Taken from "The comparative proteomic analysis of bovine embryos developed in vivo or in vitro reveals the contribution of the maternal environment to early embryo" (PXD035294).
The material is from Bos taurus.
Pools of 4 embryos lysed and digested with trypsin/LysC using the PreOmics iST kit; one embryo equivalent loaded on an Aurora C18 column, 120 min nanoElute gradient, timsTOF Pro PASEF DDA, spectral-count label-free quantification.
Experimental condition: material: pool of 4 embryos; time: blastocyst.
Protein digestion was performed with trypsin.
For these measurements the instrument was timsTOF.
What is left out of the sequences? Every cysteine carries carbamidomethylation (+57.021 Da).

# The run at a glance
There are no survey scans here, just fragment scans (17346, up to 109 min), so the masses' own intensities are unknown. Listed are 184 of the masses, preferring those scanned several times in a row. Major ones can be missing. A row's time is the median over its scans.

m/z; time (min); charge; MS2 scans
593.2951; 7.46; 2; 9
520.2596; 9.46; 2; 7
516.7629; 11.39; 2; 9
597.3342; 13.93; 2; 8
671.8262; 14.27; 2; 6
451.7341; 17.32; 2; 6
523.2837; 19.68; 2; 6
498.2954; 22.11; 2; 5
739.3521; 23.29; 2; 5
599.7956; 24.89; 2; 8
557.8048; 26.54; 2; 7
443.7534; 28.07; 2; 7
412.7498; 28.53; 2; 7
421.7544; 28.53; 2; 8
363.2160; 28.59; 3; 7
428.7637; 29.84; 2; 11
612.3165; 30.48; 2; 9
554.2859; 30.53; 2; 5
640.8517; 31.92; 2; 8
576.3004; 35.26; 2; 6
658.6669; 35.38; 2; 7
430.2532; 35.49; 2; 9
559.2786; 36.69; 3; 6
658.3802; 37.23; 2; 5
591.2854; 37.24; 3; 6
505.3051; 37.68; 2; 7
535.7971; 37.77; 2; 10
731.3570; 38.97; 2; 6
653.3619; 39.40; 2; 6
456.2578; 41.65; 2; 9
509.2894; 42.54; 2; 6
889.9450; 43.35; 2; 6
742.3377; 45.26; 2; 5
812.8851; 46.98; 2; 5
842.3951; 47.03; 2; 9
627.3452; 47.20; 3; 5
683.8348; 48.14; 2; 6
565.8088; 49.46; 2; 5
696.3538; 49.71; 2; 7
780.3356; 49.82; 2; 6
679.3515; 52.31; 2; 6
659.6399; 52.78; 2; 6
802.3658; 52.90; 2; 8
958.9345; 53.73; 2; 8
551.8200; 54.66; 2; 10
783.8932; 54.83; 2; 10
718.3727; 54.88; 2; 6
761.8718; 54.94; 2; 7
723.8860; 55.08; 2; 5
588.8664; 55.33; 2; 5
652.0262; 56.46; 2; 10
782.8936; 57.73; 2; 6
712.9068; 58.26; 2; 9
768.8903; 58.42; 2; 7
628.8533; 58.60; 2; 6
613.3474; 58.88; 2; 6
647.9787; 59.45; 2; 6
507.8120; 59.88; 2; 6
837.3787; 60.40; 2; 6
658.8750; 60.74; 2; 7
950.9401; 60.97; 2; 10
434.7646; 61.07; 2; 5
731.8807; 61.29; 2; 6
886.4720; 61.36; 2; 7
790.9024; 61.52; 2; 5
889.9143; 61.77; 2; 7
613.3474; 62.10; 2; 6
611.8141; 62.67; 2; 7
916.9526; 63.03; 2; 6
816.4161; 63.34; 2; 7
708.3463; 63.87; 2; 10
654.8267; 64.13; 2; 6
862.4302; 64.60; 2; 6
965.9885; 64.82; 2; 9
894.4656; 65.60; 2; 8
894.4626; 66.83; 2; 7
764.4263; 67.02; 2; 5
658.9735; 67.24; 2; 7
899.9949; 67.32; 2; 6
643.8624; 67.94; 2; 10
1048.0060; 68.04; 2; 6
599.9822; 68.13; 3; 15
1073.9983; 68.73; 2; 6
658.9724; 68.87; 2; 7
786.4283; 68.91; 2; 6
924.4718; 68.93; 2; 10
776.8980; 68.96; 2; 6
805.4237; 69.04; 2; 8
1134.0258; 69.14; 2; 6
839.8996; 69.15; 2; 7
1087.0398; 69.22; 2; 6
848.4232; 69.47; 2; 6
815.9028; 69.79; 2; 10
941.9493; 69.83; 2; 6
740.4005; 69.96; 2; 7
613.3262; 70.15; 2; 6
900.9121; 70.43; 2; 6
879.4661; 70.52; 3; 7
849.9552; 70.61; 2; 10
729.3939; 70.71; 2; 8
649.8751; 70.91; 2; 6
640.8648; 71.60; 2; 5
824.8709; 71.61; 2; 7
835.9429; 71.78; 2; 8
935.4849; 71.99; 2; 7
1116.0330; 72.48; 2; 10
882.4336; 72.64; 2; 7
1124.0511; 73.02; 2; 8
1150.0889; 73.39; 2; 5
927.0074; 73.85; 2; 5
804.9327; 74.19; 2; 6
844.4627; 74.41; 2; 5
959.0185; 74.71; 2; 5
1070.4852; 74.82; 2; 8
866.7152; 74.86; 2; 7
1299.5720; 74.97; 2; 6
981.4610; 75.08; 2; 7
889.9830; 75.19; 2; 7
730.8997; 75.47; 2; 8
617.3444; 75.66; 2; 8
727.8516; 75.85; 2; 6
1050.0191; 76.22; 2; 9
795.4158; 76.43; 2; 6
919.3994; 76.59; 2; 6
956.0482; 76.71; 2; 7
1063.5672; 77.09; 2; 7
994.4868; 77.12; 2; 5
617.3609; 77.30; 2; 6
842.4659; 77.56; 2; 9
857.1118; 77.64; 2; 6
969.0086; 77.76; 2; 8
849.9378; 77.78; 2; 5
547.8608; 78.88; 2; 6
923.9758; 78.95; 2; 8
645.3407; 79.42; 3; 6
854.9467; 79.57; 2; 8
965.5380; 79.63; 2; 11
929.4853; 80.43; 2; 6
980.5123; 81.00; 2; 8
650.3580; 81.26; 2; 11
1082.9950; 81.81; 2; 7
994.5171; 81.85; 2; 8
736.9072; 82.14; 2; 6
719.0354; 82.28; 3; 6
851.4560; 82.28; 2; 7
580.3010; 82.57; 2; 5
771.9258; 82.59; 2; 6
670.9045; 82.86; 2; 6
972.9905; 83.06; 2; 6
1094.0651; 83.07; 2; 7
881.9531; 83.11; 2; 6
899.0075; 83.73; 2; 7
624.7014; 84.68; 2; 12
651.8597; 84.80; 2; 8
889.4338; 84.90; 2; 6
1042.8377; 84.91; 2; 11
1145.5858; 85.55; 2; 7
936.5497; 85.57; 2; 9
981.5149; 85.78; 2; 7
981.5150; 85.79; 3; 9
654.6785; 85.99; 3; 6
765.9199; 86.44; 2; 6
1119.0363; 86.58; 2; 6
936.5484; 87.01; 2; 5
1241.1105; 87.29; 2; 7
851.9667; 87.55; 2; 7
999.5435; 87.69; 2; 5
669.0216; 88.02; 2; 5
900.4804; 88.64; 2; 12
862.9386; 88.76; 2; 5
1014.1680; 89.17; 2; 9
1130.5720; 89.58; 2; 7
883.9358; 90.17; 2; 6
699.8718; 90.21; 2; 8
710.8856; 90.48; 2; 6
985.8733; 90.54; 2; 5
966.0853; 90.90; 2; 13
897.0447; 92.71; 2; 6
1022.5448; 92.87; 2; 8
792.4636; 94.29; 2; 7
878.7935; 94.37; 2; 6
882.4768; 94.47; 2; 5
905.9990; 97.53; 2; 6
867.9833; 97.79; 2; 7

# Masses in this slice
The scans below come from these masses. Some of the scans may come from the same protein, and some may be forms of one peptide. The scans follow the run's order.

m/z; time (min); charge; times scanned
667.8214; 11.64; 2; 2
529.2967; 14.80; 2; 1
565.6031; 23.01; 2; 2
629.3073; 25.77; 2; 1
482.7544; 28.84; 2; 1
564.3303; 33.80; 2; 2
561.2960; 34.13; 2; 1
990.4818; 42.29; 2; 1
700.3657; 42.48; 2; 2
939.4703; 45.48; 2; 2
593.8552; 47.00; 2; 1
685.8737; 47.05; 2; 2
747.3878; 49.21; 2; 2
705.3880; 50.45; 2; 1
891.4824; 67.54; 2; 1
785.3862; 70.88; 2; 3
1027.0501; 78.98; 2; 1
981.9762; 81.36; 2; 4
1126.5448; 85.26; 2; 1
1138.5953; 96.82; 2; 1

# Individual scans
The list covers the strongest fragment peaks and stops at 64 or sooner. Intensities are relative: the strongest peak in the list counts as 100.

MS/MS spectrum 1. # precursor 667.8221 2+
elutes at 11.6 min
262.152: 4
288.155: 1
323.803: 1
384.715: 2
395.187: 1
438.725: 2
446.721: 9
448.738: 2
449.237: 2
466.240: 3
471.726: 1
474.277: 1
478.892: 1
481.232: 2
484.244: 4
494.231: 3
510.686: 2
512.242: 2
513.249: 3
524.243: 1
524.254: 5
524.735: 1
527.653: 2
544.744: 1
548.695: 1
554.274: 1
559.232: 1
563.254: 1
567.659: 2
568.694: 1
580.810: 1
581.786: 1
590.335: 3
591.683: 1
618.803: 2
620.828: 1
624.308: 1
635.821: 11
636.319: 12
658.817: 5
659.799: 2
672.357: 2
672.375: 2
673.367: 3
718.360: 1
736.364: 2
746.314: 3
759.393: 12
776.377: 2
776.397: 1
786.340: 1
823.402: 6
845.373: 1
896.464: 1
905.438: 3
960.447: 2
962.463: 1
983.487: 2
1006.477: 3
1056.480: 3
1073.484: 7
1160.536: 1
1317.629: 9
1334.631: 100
Likeliest peptide: SSLSHSM(ox)VIDSR [99%]
Source protein: Sorting and assembly machinery component 50 homolog (SAMM50, Q2HJ55)
Annotation:
262.152,y(2) +SR
736.364,y(6)
823.402,y(7) +S
960.447,y(8) +H
524.243,y(9)++ +S
624.308,y(11)++ +SL
288.155,b(3) +SSL
512.242,b(5) +SH
746.314,b(7) +SM(ox)
845.373,b(8) +V
1073.484,b(10) +ID
1160.536,b(11) +S
718.360,y(6)-H2O
759.393,y(7)-CH4SO
471.726,y(8)-H2O++
983.487,y(9)-CH4SO
494.231,b(5)-H2O
635.821,parent-CH4SO++
658.817,parent-H2O++
1334.631,parent
636.319,parent-CH4SO++ isotope

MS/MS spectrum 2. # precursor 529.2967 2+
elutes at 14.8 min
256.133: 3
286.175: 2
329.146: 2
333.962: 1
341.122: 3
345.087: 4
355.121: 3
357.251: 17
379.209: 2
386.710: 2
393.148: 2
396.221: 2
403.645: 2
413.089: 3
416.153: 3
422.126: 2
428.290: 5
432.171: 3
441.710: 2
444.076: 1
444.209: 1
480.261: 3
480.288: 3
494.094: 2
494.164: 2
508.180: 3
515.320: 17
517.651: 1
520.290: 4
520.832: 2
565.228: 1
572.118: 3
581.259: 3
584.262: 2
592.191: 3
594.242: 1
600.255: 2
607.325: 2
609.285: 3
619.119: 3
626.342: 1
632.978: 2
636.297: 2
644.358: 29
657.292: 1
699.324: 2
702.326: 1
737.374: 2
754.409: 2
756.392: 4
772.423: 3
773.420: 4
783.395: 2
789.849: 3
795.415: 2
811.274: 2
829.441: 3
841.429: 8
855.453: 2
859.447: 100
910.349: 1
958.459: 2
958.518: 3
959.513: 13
Likeliest peptide: VVSQESAPIK [99%]
Source protein: SH3 domain containing 21 (SH3D21, F1MWB6)
Annotation:
357.251,y(3) +PIK
428.290,y(4) +A
515.320,y(5) +S
644.358,y(6) +E
772.423,y(7) +Q
386.710,y(7)++
859.447,y(8) +S
958.518,y(9) +V
286.175,b(3) +VVS
626.342,y(6)-H2O
754.409,y(7)-H2O
841.429,y(8)-H2O
396.221,b(4)-H2O
520.290,parent-H2O++
432.171,internal-SQES
444.209,internal-VSQE

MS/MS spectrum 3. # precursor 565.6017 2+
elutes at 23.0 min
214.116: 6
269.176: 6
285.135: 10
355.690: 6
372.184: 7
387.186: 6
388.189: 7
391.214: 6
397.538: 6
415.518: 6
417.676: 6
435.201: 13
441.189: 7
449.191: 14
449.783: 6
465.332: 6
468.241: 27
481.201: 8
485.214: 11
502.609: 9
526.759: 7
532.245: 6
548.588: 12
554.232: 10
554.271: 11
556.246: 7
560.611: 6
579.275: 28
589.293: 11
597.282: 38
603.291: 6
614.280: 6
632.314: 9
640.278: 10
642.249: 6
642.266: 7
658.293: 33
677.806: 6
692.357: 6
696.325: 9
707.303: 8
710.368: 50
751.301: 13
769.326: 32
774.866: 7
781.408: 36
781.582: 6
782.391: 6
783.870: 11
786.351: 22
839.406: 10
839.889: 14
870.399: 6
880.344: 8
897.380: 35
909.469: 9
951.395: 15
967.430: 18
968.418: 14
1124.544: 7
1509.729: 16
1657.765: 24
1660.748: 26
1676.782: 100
Likeliest peptide: no peptide assigned

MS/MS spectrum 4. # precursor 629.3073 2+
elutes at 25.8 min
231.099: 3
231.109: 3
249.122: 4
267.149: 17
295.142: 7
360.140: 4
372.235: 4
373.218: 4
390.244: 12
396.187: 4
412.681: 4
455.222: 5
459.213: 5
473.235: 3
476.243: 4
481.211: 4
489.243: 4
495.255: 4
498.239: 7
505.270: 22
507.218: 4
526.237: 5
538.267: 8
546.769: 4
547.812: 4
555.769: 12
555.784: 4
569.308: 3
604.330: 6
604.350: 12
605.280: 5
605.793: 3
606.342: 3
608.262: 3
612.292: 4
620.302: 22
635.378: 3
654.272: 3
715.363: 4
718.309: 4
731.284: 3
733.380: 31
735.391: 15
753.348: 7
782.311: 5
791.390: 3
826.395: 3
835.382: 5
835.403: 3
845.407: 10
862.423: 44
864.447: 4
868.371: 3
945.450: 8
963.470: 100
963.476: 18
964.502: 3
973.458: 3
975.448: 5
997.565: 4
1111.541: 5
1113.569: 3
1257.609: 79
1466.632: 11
Likeliest peptide: FFTEEVDSRK [99%]
Source protein: Complex I assembly factor ACAD9, mitochondrial (ACAD9, A0A3Q1MP25)
Annotation:
390.244,y(3) +SRK
505.270,y(4) +D
604.350,y(5) +V
733.380,y(6) +E
862.423,y(7) +E
963.476,y(8) +T
555.769,y(9)++ +F
295.142,b(2) +FF
396.187,b(3) +T
654.272,b(5) +EE
753.348,b(6) +V
868.371,b(7) +D
372.235,y(3)-H2O
373.218,y(3)-NH3
715.363,y(6)-H2O
845.407,y(7)-NH3
945.450,y(8)-H2O
473.235,y(8)-H2O++
546.769,y(9)-H2O++
507.218,b(4)-H2O
267.149,a(2)
620.302,parent-H2O++
1257.609,parent
249.122,internal-FT
360.140,internal-TEE

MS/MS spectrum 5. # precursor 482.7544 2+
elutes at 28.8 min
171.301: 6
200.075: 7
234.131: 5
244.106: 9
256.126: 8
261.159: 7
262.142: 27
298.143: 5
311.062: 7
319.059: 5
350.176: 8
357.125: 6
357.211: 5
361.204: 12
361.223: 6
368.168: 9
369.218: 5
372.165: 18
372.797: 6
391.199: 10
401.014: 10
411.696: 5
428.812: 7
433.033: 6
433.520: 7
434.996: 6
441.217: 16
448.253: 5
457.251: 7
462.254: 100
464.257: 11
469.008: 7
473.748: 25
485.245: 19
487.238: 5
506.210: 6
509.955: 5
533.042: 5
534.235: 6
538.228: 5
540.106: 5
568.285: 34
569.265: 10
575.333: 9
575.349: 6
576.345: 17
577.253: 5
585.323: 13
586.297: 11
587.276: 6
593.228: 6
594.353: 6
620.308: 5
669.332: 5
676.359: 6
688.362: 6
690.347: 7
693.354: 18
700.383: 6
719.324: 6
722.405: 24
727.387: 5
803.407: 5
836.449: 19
Likeliest peptide: QNFITVDK [99%]
Source protein: Grancalcin (GCA, F1N7I6)
Annotation:
262.142,y(2) +DK
361.204,y(3) +V
462.254,y(4) +T
575.333,y(5) +I
722.405,y(6) +F
836.449,y(7) +N
372.165,b(3)-H2O
485.245,b(4)-H2O
586.297,b(5)-H2O
587.276,b(5)-NH3
473.748,parent-H2O++
261.159,internal-FI

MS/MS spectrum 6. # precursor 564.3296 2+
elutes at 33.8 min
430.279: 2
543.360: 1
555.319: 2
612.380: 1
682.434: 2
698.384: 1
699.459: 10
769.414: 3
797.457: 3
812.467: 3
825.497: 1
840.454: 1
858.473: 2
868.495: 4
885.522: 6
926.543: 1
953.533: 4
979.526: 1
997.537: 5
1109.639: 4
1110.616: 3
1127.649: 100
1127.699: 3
Likeliest peptide: LEADRLAALR [99%]
Source protein: Ezrin (EZR, P31976)
Annotation:
430.279,y(4)
543.360,y(5) +L
699.459,y(6) +R
885.522,y(8) +AD
698.384,b(6)
769.414,b(7) +A
840.454,b(8) +A
953.533,b(9) +L
682.434,y(6)-NH3
797.457,y(7)-NH3
868.495,y(8)-NH3
997.537,y(9)-NH3
555.319,parent-H2O++
1127.649,parent

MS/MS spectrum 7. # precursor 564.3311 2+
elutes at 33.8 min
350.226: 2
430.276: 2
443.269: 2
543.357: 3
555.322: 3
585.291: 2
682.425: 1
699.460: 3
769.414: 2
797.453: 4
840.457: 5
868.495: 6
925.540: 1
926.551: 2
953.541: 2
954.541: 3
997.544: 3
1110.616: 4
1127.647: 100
Same precursor as scan 6 and at about the same time. Recurring here: scan 6's b(7), b(8), b(9), y(4), y(5) and y(6).
Likeliest peptide: LEADRLAALR [99%]
Source protein: Ezrin (EZR, P31976)
Annotation:
430.276,y(4)
543.357,y(5) +L
699.460,y(6) +R
443.269,y(8)++ +AD
585.291,b(5)
769.414,b(7) +LA
840.457,b(8) +A
953.541,b(9) +L
682.425,y(6)-NH3
797.453,y(7)-NH3
868.495,y(8)-NH3
997.544,y(9)-NH3
925.540,a(9)
555.322,parent-H2O++
1127.647,parent
954.541,b(9) isotope

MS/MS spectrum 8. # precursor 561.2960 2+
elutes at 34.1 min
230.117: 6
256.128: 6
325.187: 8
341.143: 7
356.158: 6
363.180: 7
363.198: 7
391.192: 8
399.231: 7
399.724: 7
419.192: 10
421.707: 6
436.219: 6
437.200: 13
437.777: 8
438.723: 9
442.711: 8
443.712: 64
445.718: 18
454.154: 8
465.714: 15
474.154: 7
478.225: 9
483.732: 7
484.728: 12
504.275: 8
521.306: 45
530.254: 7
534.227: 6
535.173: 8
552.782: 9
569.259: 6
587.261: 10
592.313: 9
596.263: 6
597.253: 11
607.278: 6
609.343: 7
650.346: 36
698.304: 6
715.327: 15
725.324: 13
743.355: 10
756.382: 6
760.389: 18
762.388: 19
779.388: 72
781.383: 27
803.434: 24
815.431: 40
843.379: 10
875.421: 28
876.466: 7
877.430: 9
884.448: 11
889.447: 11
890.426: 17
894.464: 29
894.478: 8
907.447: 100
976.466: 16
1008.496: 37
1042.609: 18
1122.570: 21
Likeliest peptide: LTQEEINFK [99%]
Source protein: Structural maintenance of chromosomes protein (SMC4, E1BMZ9)
Annotation:
521.306,y(4)
650.346,y(5) +E
779.388,y(6) +E
907.447,y(7) +Q
1008.496,y(8) +T
391.192,y(3)-NH3
504.275,y(4)-NH3
890.426,y(7)-NH3
445.718,y(7)-NH3++
325.187,b(3)-H2O
552.782,parent-NH3++

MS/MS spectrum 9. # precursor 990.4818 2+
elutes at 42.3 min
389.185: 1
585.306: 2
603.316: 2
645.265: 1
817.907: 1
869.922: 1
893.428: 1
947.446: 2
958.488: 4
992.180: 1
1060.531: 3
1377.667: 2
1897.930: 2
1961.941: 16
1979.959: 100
Likeliest peptide: QLM(ox)TLTSELSQARDENK [90%]
Source protein: Ezrin (EZR, P31976)
Annotation:
947.446,y(8)
1060.531,y(9) +L
1377.667,y(12) +TSE
869.922,y(15)++ +M(ox)TL
389.185,b(3) +QLM(ox)
603.316,b(5) +TL
585.306,b(5)-H2O
958.488,parent-CH4SO++
1979.959,parent

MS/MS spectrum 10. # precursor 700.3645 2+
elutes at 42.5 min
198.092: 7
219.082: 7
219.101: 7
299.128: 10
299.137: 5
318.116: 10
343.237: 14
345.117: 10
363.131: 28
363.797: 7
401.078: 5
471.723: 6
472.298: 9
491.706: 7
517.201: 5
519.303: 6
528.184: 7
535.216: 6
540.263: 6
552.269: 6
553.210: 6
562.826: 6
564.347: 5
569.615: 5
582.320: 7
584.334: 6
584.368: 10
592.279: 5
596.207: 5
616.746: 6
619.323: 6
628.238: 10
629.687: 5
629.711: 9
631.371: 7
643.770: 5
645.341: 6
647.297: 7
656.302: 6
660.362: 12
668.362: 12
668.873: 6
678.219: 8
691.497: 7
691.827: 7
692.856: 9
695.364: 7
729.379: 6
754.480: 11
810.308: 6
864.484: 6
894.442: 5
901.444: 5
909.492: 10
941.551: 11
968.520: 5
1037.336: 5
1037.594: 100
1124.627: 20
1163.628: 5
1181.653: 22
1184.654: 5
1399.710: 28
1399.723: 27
Likeliest peptide: M(ox)AGSPGEGLLQPVK [99%]
Source protein: Nucleolar protein 6 (NOL6, A0AAA9SVI3)
Annotation:
343.237,y(3) +PVK
584.368,y(5) +LQ
754.480,y(7) +GL
1037.594,y(10) +PGE
519.303,y(10)++
1124.627,y(11) +S
562.826,y(11)++
1181.653,y(12) +G
219.082,b(2) +M(ox)A
363.131,b(4) +GS
517.201,b(6) +PG
1163.628,y(12)-H2O
582.320,y(12)-H2O++
299.137,b(4)-CH4SO
345.117,b(4)-H2O
628.238,b(7)-H2O
668.362,parent-CH4SO++
1399.723,parent

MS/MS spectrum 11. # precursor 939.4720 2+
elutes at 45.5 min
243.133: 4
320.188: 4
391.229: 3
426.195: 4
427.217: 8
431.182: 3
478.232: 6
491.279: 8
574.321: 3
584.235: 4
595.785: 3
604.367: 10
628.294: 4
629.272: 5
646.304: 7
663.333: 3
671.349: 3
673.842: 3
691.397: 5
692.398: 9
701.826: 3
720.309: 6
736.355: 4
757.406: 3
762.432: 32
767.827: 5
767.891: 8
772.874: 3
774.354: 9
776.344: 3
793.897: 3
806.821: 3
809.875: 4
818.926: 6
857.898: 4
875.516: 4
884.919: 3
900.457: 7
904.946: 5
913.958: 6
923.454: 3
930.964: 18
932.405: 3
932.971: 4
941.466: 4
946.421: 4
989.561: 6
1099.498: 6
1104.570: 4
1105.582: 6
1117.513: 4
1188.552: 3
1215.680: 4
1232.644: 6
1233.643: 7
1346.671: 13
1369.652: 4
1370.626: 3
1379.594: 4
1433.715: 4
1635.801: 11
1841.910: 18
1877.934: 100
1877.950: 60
Likeliest peptide: LETTSNQDNLASITATAK [99%]
Source protein: Integrin alpha-6 (ITGA6, E1BFQ6)
Annotation:
491.279,y(5)
604.367,y(6) +I
691.397,y(7) +S
762.432,y(8) +A
875.516,y(9) +L
989.561,y(10) +N
1104.570,y(11) +D
1232.644,y(12) +Q
1346.671,y(13) +N
673.842,y(13)++
1433.715,y(14) +S
767.891,y(15)++ +T
1635.801,y(16) +T
243.133,b(2) +LE
646.304,b(6)
774.354,b(7) +Q
427.217,b(4)-H2O
628.294,b(6)-H2O
629.272,b(6)-NH3
1099.498,b(10)-NH3
1369.652,b(13)-H2O
1370.626,b(13)-NH3
930.964,parent-NH3++
1877.934,parent
1105.582,y(11) isotope
1233.643,y(12) isotope

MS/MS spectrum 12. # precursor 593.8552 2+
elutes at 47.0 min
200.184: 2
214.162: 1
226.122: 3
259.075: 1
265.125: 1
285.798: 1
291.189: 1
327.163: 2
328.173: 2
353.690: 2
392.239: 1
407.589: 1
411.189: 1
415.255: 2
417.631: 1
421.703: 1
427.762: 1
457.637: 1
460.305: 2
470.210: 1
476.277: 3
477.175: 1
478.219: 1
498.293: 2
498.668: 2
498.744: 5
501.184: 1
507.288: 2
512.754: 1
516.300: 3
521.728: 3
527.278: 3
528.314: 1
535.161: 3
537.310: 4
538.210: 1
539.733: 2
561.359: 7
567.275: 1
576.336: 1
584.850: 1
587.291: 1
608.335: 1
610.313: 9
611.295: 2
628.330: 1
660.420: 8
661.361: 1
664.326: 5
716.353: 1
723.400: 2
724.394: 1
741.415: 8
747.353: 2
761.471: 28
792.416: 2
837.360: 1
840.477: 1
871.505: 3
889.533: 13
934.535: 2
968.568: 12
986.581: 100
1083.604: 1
Likeliest peptide: LSPQTVTTIVK [99%]
Source protein: Grancalcin (GCA, F1N7I6)
Annotation:
460.305,y(4)
561.359,y(5) +T
660.420,y(6) +V
761.471,y(7) +T
889.533,y(8) +Q
986.581,y(9) +P
537.310,y(10)++ +S
527.278,b(5)
871.505,y(8)-H2O
968.568,y(9)-H2O
528.314,y(10)-H2O++
608.335,b(6)-H2O
584.850,parent-H2O++
327.163,internal-PQT
415.255,internal-VTTI
628.330,internal-PQTVTT

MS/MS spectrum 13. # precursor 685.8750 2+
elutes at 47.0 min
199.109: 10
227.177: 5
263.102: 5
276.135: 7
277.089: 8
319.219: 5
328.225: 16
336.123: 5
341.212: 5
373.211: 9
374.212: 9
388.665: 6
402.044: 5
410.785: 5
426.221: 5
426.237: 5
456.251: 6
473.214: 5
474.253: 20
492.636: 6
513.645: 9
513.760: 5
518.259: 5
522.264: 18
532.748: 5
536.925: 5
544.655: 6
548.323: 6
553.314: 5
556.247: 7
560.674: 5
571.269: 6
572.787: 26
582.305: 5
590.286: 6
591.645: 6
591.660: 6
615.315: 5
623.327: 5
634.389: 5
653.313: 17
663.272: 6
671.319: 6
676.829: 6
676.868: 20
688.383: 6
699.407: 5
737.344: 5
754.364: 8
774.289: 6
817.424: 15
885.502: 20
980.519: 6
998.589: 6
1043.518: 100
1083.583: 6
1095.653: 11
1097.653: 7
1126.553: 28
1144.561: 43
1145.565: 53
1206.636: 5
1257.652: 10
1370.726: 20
Likeliest peptide: ILTPEETLTPEK [99%]
Source protein: SH3 domain containing 21 (SH3D21, F1MWB6)
Annotation:
373.211,y(3) +PEK
474.253,y(4) +T
688.383,y(6) +TL
817.424,y(7) +E
1043.518,y(9) +PE
522.264,y(9)++
1144.561,y(10) +T
572.787,y(10)++
1257.652,y(11) +L
227.177,b(2) +IL
328.225,b(3) +T
1126.553,y(10)-H2O
980.519,b(9)-H2O
676.868,parent-H2O++
1370.726,parent
671.319,internal-PEETLT
1145.565,y(10) isotope

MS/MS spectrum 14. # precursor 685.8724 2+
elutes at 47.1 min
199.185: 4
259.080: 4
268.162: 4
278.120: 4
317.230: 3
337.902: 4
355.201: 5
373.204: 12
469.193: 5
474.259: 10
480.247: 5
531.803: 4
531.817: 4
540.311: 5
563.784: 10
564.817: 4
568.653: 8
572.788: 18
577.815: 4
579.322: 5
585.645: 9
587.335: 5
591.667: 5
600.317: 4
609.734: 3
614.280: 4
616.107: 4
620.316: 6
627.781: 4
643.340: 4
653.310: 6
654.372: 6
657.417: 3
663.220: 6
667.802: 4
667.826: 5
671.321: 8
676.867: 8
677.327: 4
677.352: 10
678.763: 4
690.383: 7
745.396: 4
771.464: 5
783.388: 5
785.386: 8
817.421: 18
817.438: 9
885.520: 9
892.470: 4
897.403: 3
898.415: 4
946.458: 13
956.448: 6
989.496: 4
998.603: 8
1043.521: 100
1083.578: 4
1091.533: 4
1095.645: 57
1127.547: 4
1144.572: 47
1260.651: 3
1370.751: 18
The same precursor as scan 13 and at about the same time. Recurring here: scan 13's y(3), y(4), y(7), y(9), y(10) and y(10)++.
Likeliest peptide: ILTPEETLTPEK [99%]
Source protein: SH3 domain containing 21 (SH3D21, F1MWB6)
Annotation:
373.204,y(3) +PEK
474.259,y(4) +T
587.335,y(5) +L
817.438,y(7) +ET
946.458,y(8) +E
1043.521,y(9) +P
1144.572,y(10) +T
572.788,y(10)++
355.201,y(3)-H2O
1127.547,y(10)-NH3
563.784,y(10)-H2O++
620.316,y(11)-H2O++
676.867,parent-H2O++
677.352,parent-NH3++
671.321,internal-PEETLT

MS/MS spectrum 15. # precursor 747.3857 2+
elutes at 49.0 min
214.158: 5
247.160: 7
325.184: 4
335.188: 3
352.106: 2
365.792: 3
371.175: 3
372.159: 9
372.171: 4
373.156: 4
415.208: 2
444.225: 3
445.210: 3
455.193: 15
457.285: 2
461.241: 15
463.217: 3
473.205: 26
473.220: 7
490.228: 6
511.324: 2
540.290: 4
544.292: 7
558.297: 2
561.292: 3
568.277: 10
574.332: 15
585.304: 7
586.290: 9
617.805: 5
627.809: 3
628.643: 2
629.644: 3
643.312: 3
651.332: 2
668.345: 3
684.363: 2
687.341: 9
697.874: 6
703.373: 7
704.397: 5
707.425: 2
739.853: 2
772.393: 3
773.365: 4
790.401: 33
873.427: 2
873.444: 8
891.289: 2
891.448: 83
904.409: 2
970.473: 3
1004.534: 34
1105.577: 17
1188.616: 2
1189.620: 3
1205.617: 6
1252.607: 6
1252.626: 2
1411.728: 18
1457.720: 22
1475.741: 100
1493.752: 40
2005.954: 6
Likeliest peptide: QLM(ox)TLTSELSQAR [99%]
Source protein: Ezrin (EZR, P31976)
Annotation:
461.241,y(4)
574.332,y(5) +L
703.373,y(6) +E
790.401,y(7) +S
891.448,y(8) +T
1004.534,y(9) +L
1105.577,y(10) +T
1252.626,y(11) +M(ox)
490.228,b(4)
444.225,y(4)-NH3
772.393,y(7)-H2O
773.365,y(7)-NH3
873.444,y(8)-H2O
544.292,y(10)-H2O++
1188.616,y(11)-CH4SO
617.805,y(11)-H2O++
325.184,b(3)-CH4SO
371.175,b(3)-H2O
372.159,b(3)-NH3
473.205,b(4)-NH3
585.304,b(5)-H2O
586.290,b(5)-NH3
687.341,b(6)-NH3
214.158,a(2)
1493.752,parent
463.217,internal-M(ox)TLT
1189.620,y(11)-CH4SO isotope

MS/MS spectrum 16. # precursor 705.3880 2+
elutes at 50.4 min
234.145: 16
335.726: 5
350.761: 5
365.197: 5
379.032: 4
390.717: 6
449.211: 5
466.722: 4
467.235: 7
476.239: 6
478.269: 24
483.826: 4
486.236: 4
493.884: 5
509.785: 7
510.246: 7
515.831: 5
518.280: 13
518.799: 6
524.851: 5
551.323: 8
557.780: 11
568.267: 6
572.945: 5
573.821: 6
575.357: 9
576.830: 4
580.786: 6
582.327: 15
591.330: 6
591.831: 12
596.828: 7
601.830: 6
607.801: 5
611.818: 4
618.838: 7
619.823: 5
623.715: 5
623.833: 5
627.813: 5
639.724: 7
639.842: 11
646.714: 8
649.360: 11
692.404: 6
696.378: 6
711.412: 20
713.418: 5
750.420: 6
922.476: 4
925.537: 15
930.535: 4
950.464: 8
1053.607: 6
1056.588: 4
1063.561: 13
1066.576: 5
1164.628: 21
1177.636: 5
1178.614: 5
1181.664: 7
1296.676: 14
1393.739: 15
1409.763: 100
Likeliest peptide: LDQQTLHNLLSK [99%]
Source protein: Origin recognition complex subunit 2 (ORC2, A6QNM3)
Annotation:
234.145,y(2) +SK
711.412,y(6)
925.537,y(8) +TL
1053.607,y(9) +Q
1181.664,y(10) +Q
591.330,y(10)++
1296.676,y(11) +D
950.464,b(8)
1063.561,b(9) +L
518.799,y(9)-NH3++
1164.628,y(10)-NH3
582.327,y(10)-H2O++
639.842,y(11)-H2O++
568.267,b(5)-H2O
623.833,b(11)-NH3++
922.476,a(8)
696.378,parent-H2O++
1409.763,parent

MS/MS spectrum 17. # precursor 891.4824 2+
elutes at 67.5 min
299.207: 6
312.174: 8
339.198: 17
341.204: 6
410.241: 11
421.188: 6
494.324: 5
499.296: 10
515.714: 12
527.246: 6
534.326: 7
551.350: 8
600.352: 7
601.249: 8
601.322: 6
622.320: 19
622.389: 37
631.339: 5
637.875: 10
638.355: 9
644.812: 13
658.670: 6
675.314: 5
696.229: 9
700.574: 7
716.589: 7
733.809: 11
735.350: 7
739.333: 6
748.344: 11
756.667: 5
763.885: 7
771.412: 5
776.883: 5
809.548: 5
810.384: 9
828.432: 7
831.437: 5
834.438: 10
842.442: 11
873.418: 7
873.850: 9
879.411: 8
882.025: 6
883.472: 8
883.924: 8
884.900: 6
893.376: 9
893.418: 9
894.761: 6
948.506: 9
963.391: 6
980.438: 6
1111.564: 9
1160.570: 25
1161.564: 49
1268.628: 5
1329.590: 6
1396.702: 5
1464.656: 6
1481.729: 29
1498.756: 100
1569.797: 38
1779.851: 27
Likeliest peptide: VLAPLQPDNFSTPVGAR [90%]
Source protein: Inner centromere protein (INCENP, A0AAA9TVV0)
Annotation:
499.296,y(5)
600.352,y(6) +T
834.438,y(8) +FS
1160.570,y(11) +PDN
644.812,y(12)++ +Q
1498.756,y(14) +PL
1569.797,y(15) +A
494.324,b(5)
622.389,b(6) +Q
948.506,b(9) +PDN
1481.729,y(14)-NH3
776.883,y(15)-NH3++
339.198,internal-PLQ
410.241,internal-APLQ

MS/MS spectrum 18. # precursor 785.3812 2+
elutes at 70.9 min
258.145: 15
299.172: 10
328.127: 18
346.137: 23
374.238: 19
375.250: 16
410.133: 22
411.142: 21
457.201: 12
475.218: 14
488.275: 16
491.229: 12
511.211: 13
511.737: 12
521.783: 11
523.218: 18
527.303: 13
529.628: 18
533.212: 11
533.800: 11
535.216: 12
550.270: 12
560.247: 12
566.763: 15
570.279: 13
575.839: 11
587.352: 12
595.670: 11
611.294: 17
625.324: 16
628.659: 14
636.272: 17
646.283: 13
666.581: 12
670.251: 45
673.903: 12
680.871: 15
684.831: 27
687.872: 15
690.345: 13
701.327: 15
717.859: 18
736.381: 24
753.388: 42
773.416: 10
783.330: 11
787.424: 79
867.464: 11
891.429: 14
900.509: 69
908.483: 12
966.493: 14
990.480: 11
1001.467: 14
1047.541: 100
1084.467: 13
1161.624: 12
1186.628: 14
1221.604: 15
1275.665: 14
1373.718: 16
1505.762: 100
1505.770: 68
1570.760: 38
Likeliest peptide: M(ox)FDLM(ox)IEAVNNIK [99%]
Source protein: Polypeptide N-acetylgalactosaminyltransferase (GALNT3, A0AAA9S5W3)
Annotation:
374.238,y(3) +NIK
488.275,y(4) +N
587.352,y(5) +V
787.424,y(7) +EA
900.509,y(8) +I
1047.541,y(9) +M(ox)
1275.665,y(11) +DL
410.133,b(3) +M(ox)FD
523.218,b(4) +L
670.251,b(5) +M(ox)
783.330,b(6) +I
346.137,b(3)-CH4SO

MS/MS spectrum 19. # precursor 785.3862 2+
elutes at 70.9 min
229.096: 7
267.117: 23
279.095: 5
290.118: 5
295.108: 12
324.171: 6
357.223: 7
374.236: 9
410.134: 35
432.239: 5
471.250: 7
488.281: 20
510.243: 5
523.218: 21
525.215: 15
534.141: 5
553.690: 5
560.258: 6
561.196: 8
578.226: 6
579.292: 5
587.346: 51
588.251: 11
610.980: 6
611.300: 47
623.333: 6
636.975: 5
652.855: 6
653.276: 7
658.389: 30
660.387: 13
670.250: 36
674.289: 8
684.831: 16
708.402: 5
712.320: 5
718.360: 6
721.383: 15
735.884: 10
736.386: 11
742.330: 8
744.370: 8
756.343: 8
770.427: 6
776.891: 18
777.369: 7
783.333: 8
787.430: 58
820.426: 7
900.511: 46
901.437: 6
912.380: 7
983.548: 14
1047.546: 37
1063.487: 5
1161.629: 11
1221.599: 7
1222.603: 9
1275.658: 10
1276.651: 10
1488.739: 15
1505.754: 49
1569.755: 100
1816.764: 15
The same precursor as scan 18 and at about the same time. The peaks in common include scan 18's b(6), y(3), y(4), y(5), y(7), y(8), y(9) and y(11).
Likeliest peptide: M(ox)FDLM(ox)IEAVNNIK [99%]
Source protein: Polypeptide N-acetylgalactosaminyltransferase (GALNT3, A0AAA9S5W3)
Annotation:
374.236,y(3) +NIK
488.281,y(4) +N
587.346,y(5) +V
658.389,y(6) +A
787.430,y(7) +E
900.511,y(8) +I
1047.546,y(9) +M(ox)
1275.658,y(11) +DL
295.108,b(2) +M(ox)F
410.134,b(3) +D
523.218,b(4) +L
670.250,b(5) +M(ox)
783.333,b(6) +I
912.380,b(7) +E
471.250,y(4)-NH3
983.548,y(9)-CH4SO
267.117,a(2)
1569.755,parent
1276.651,y(11) isotope

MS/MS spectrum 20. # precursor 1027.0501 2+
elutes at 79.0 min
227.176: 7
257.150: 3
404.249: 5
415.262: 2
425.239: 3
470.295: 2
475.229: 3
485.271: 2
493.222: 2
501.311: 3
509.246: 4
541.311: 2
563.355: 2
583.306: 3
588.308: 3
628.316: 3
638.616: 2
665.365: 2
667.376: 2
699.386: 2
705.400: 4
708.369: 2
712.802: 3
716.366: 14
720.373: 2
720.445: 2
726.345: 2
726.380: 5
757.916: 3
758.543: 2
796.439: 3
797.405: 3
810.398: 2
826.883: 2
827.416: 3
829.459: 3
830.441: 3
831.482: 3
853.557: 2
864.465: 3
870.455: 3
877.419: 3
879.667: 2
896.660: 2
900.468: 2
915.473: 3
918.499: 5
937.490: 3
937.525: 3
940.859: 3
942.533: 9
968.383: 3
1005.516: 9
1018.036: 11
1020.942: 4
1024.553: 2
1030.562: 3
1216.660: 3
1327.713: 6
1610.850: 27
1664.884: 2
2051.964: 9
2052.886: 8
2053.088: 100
Likeliest peptide: LLSEPWPLSEAQVQASVAK [90%]
Source protein: Treacle ribosome biogenesis factor 1 (TCOF1, E1BHU1)
Annotation:
404.249,y(4)
1030.562,y(10)
1327.713,y(13) +PLS
1610.850,y(15) +PW
870.455,y(16)++ +E
227.176,b(2) +LL
726.380,b(6)
797.405,y(15)-NH3++
425.239,b(4)-H2O
708.369,b(6)-H2O
918.499,b(8)-H2O
1018.036,parent-H2O++
2053.088,parent
Probable co-eluting peptide: ILTATVDNANVLLQIDNAR [z=2] - y(4) 475.229, y(5) 588.308, y(6) 716.366, y(8) 942.533

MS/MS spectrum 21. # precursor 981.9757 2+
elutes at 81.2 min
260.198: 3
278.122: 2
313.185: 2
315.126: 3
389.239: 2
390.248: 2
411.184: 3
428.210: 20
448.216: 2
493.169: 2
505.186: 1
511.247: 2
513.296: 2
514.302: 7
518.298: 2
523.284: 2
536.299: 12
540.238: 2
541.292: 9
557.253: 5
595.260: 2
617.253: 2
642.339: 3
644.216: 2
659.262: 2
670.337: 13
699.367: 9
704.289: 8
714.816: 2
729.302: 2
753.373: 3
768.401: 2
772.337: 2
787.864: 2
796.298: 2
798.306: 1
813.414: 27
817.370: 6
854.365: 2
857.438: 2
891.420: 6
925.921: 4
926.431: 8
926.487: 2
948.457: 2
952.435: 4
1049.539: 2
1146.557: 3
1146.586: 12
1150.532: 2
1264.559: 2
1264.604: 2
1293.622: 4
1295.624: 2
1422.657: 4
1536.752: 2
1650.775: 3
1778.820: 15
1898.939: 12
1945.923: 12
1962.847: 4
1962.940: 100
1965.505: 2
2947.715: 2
Likeliest peptide: IAQDLEM(ox)YGINYFEIK [99%]
Source protein: Ezrin (EZR, P31976)
Annotation:
260.198,y(2) +IK
389.239,y(3) +E
536.299,y(4) +F
699.367,y(5) +Y
813.414,y(6) +N
926.487,y(7) +I
1146.586,y(9) +YG
1293.622,y(10) +M(ox)
1422.657,y(11) +E
1650.775,y(13) +DL
1778.820,y(14) +Q
313.185,b(3) +IAQ
428.210,b(4) +D
541.292,b(5) +L
670.337,b(6) +E
817.370,b(7) +M(ox)
1150.532,b(10) +YGI
1264.604,b(11) +N
518.298,y(4)-H2O
411.184,b(4)-NH3
523.284,b(5)-H2O
753.373,b(7)-CH4SO
513.296,a(5)
642.339,a(6)
1962.940,parent
315.126,internal-AQD
448.216,internal-YGIN

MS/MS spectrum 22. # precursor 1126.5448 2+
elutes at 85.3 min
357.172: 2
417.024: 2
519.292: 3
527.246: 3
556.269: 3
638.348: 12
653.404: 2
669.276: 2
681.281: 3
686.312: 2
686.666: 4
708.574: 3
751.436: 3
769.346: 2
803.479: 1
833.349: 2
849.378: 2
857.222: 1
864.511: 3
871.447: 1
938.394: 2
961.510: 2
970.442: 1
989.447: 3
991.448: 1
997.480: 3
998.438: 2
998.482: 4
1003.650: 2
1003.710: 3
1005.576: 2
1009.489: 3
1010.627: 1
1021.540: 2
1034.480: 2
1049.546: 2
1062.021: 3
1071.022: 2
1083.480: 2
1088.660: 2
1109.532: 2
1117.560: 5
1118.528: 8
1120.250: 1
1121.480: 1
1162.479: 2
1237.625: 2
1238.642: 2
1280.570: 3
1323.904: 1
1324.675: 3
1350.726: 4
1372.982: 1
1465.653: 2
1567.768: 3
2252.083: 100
Likeliest peptide: IQDTNNTDLEEDIIYQLSK [90%]
Source protein: WD repeat-containing protein 75 (WDR75, A0A3Q1MDP7)
Annotation:
638.348,y(5)
751.436,y(6) +I
864.511,y(7) +I
1237.625,y(10) +EED
1350.726,y(11) +L
357.172,b(3) +IQD
686.312,b(6) +TNN
997.480,y(17)-NH3++
669.276,b(6)-NH3
769.346,b(7)-H2O
998.438,b(9)-NH3
1117.560,parent-H2O++
2252.083,parent

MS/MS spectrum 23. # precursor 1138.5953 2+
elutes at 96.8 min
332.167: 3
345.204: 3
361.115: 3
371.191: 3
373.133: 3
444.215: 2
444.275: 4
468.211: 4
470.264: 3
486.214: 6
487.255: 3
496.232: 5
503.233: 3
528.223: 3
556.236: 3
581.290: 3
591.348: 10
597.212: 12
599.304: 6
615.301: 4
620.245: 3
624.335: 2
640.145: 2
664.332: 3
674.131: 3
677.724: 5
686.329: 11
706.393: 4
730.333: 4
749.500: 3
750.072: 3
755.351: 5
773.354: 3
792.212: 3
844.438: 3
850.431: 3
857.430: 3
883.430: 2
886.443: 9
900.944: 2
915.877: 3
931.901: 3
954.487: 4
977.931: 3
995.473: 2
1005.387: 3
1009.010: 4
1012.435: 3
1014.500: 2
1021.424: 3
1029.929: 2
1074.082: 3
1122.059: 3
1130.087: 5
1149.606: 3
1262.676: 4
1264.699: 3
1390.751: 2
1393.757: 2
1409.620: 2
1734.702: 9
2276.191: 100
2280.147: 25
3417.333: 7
Likeliest peptide: EGALDLSSLGAIDTTQLFSLPK [99%]
Source protein: Phosphoenolpyruvate carboxykinase [GTP], mitochondrial (PCK2, F1MDS3)
Annotation:
444.275,y(4)
591.348,y(5) +F
1149.606,y(10)
1262.676,y(11) +I
1390.751,y(13) +GA
1074.082,y(21)++
371.191,b(4)
486.214,b(5) +D
599.304,b(6) +L
686.329,b(7) +S
773.354,b(8) +S
886.443,b(9) +L
1014.500,b(11) +GA
468.211,b(5)-H2O
581.290,b(6)-H2O
755.351,b(8)-H2O
1130.087,parent-NH3++
2276.191,parent

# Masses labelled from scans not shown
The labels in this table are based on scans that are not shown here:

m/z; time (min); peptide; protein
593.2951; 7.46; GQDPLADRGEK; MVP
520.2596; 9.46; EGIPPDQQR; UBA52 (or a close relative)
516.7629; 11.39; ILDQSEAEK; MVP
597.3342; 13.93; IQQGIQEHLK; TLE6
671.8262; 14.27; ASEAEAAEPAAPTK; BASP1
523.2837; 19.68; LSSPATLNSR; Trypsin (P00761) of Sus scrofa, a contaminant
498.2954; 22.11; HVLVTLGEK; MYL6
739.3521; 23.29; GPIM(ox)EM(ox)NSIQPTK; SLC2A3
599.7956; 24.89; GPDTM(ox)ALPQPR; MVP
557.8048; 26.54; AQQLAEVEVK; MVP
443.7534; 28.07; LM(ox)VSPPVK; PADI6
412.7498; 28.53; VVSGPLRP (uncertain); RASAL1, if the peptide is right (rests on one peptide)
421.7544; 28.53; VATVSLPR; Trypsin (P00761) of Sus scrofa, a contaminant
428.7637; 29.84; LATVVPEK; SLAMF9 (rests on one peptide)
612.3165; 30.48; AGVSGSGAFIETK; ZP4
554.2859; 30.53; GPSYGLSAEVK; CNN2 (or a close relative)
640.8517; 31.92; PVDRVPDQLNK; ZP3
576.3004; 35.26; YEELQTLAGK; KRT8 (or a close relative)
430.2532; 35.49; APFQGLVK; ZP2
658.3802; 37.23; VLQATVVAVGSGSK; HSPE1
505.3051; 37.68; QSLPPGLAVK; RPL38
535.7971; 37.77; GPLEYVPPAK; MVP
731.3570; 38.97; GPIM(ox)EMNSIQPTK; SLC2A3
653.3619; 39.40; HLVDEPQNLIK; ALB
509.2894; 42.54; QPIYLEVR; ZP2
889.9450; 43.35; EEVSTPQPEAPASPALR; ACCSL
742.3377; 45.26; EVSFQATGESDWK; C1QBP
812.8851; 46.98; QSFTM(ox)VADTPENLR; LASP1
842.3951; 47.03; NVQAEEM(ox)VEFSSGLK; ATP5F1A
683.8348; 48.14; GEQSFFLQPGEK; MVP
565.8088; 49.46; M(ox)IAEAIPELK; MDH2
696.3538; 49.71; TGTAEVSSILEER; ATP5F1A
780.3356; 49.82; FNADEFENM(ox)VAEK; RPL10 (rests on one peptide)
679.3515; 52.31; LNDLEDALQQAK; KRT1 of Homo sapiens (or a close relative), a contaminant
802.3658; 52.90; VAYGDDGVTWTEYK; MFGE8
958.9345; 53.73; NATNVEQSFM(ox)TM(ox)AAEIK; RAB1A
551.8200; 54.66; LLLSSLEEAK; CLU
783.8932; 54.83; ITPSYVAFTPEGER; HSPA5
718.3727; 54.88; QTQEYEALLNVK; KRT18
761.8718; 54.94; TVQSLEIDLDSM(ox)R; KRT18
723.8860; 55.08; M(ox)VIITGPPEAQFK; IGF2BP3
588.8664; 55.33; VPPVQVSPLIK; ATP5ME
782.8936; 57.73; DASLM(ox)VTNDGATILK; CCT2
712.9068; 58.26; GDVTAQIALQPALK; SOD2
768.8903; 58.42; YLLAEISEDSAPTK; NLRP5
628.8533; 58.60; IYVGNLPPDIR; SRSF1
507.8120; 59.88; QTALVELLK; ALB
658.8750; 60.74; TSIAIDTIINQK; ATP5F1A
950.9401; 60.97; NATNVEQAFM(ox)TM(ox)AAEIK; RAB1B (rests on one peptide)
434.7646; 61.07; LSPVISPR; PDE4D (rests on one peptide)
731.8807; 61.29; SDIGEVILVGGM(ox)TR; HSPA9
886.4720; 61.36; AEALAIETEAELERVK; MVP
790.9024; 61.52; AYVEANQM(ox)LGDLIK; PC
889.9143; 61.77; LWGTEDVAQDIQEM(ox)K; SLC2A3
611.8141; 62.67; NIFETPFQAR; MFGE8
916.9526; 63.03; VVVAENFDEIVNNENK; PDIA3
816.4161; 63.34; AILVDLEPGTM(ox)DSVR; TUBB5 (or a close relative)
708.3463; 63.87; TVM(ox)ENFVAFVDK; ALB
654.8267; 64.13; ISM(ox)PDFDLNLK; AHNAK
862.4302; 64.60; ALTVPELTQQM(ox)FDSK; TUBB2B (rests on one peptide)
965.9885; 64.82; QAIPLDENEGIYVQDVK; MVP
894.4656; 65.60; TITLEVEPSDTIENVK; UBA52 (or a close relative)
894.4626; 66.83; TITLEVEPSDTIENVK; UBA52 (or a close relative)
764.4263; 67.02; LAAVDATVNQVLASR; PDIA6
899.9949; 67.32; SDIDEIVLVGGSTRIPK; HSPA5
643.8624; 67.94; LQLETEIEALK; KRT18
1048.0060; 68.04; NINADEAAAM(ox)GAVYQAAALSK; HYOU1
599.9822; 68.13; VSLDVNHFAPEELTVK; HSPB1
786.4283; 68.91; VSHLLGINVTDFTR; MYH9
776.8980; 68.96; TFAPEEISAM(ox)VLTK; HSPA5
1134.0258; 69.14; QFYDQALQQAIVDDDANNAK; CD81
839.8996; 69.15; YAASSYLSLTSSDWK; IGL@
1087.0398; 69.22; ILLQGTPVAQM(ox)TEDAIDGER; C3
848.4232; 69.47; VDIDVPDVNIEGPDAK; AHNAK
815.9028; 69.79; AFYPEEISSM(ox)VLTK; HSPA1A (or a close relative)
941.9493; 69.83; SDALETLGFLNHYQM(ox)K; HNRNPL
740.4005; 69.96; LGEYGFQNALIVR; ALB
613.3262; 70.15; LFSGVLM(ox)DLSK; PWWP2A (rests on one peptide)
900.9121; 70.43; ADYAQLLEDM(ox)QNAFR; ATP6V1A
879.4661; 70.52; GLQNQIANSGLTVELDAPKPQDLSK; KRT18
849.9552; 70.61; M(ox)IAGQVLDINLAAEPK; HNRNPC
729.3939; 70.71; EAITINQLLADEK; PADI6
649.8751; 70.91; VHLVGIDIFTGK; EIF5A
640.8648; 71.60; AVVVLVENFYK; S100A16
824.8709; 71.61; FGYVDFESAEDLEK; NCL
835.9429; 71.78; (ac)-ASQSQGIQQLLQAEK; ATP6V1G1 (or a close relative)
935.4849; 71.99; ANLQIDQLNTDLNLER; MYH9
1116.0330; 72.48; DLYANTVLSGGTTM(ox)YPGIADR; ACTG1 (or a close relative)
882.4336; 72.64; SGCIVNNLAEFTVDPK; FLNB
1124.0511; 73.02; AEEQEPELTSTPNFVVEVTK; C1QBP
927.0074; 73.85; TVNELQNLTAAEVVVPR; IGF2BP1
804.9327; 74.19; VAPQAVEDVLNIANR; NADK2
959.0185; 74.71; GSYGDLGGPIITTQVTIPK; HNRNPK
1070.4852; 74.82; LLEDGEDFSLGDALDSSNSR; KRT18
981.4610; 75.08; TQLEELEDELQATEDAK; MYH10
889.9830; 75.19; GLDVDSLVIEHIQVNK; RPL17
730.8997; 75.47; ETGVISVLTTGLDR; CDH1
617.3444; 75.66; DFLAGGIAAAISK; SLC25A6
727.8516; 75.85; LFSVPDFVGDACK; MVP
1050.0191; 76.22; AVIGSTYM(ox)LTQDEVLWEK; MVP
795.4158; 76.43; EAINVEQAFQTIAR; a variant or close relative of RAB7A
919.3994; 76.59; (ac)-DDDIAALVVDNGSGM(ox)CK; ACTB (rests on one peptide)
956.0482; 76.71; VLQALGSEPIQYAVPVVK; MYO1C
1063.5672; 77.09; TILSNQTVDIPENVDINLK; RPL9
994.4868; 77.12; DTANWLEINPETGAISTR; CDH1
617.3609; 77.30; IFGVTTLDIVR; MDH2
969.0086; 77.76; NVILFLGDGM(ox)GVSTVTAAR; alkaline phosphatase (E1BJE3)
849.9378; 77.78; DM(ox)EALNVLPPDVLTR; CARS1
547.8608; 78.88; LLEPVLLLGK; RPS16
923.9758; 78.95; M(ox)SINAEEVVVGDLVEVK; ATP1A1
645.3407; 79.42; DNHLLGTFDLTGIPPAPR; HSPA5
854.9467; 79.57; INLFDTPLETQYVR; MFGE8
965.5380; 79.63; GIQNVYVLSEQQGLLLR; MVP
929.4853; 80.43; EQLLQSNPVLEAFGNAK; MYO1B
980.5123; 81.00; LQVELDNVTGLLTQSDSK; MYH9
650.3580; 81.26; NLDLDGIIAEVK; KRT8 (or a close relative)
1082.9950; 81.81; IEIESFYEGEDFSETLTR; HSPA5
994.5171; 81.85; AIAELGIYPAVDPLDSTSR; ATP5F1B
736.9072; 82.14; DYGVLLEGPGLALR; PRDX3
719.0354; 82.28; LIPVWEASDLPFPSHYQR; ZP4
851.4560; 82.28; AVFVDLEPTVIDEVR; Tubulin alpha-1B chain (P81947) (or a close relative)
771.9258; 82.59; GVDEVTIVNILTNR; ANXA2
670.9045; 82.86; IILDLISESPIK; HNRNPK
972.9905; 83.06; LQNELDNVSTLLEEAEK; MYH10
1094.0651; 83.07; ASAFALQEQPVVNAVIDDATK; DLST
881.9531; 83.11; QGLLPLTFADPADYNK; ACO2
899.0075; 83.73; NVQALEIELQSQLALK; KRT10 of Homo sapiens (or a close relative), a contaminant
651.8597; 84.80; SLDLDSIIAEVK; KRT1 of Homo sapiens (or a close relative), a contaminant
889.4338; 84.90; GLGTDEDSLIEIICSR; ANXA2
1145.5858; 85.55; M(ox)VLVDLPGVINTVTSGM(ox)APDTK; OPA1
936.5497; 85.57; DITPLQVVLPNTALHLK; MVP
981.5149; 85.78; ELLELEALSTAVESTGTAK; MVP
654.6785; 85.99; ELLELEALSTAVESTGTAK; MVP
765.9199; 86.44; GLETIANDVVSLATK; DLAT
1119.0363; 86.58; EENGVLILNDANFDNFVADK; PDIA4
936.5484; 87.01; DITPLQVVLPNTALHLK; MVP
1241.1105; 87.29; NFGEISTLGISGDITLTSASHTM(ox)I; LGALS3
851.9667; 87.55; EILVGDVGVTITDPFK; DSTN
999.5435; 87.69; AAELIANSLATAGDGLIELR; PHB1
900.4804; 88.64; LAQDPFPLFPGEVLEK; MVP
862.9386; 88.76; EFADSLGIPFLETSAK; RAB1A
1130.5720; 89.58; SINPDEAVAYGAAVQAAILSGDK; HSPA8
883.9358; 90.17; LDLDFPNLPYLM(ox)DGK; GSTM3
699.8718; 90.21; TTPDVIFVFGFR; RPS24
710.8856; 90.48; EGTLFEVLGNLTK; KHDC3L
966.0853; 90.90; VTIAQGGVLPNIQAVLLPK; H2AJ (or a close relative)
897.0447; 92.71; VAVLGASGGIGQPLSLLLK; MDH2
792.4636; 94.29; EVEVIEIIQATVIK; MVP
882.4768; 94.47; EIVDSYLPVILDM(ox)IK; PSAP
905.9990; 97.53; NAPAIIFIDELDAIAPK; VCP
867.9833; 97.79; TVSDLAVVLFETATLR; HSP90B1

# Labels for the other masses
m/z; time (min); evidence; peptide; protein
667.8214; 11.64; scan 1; SSLSHSM(ox)VIDSR; SAMM50
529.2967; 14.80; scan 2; VVSQESAPIK; SH3D21
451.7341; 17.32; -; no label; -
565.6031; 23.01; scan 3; no label; -
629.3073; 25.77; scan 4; FFTEEVDSRK; ACAD9
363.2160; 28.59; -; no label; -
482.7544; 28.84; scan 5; QNFITVDK; GCA
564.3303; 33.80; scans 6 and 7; LEADRLAALR; EZR
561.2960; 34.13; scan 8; LTQEEINFK; SMC4
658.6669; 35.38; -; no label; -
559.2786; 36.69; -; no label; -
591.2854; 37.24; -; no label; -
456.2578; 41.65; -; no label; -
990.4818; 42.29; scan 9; QLM(ox)TLTSELSQARDENK; EZR
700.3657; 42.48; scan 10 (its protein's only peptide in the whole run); M(ox)AGSPGEGLLQPVK; NOL6 (rests on one peptide)
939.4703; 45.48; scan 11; LETTSNQDNLASITATAK; ITGA6
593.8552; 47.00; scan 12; LSPQTVTTIVK; GCA
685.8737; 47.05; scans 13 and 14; ILTPEETLTPEK; SH3D21
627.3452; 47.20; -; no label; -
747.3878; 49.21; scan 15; QLM(ox)TLTSELSQAR; EZR
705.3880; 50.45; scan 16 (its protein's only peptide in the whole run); LDQQTLHNLLSK; ORC2 (rests on one peptide)
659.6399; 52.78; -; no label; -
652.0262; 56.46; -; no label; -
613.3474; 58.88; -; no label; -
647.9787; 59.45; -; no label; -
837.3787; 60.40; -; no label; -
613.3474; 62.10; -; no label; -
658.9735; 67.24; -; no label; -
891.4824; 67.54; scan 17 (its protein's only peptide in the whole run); VLAPLQPDNFSTPVGAR; INCENP (rests on one peptide)
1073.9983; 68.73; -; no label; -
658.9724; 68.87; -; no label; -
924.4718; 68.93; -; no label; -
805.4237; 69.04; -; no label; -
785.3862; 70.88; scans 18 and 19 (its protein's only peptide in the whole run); M(ox)FDLM(ox)IEAVNNIK; GALNT3 (rests on one peptide)
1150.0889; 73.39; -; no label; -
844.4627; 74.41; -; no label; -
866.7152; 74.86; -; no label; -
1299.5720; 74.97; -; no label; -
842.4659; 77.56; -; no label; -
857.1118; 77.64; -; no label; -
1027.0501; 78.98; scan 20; LLSEPWPLSEAQVQASVAK; TCOF1
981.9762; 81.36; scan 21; IAQDLEM(ox)YGINYFEIK; EZR
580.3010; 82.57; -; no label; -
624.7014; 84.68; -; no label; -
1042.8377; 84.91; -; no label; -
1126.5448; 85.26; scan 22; IQDTNNTDLEEDIIYQLSK; WDR75
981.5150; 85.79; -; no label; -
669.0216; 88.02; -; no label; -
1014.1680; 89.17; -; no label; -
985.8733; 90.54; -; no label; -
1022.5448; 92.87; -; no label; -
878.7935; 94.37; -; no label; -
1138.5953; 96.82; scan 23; EGALDLSSLGAIDTTQLFSLPK; PCK2

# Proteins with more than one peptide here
- Scans 2, 13 and 14: 2 peptides of SH3 domain containing 21 (SH3D21, F1MWB6). These scans cover residues 252-261 and 402-413 of its 676 residues.
- Scans 5 and 12: 2 peptides of Grancalcin (GCA, F1N7I6). These scans cover residues 110-117 and 139-149 of its 201 residues.
- Scans 6, 7, 9, 15 and 21: 4 peptides of Ezrin (EZR, P31976). These scans cover residues 194-209, 389-398 and 525-541 of its 581 residues.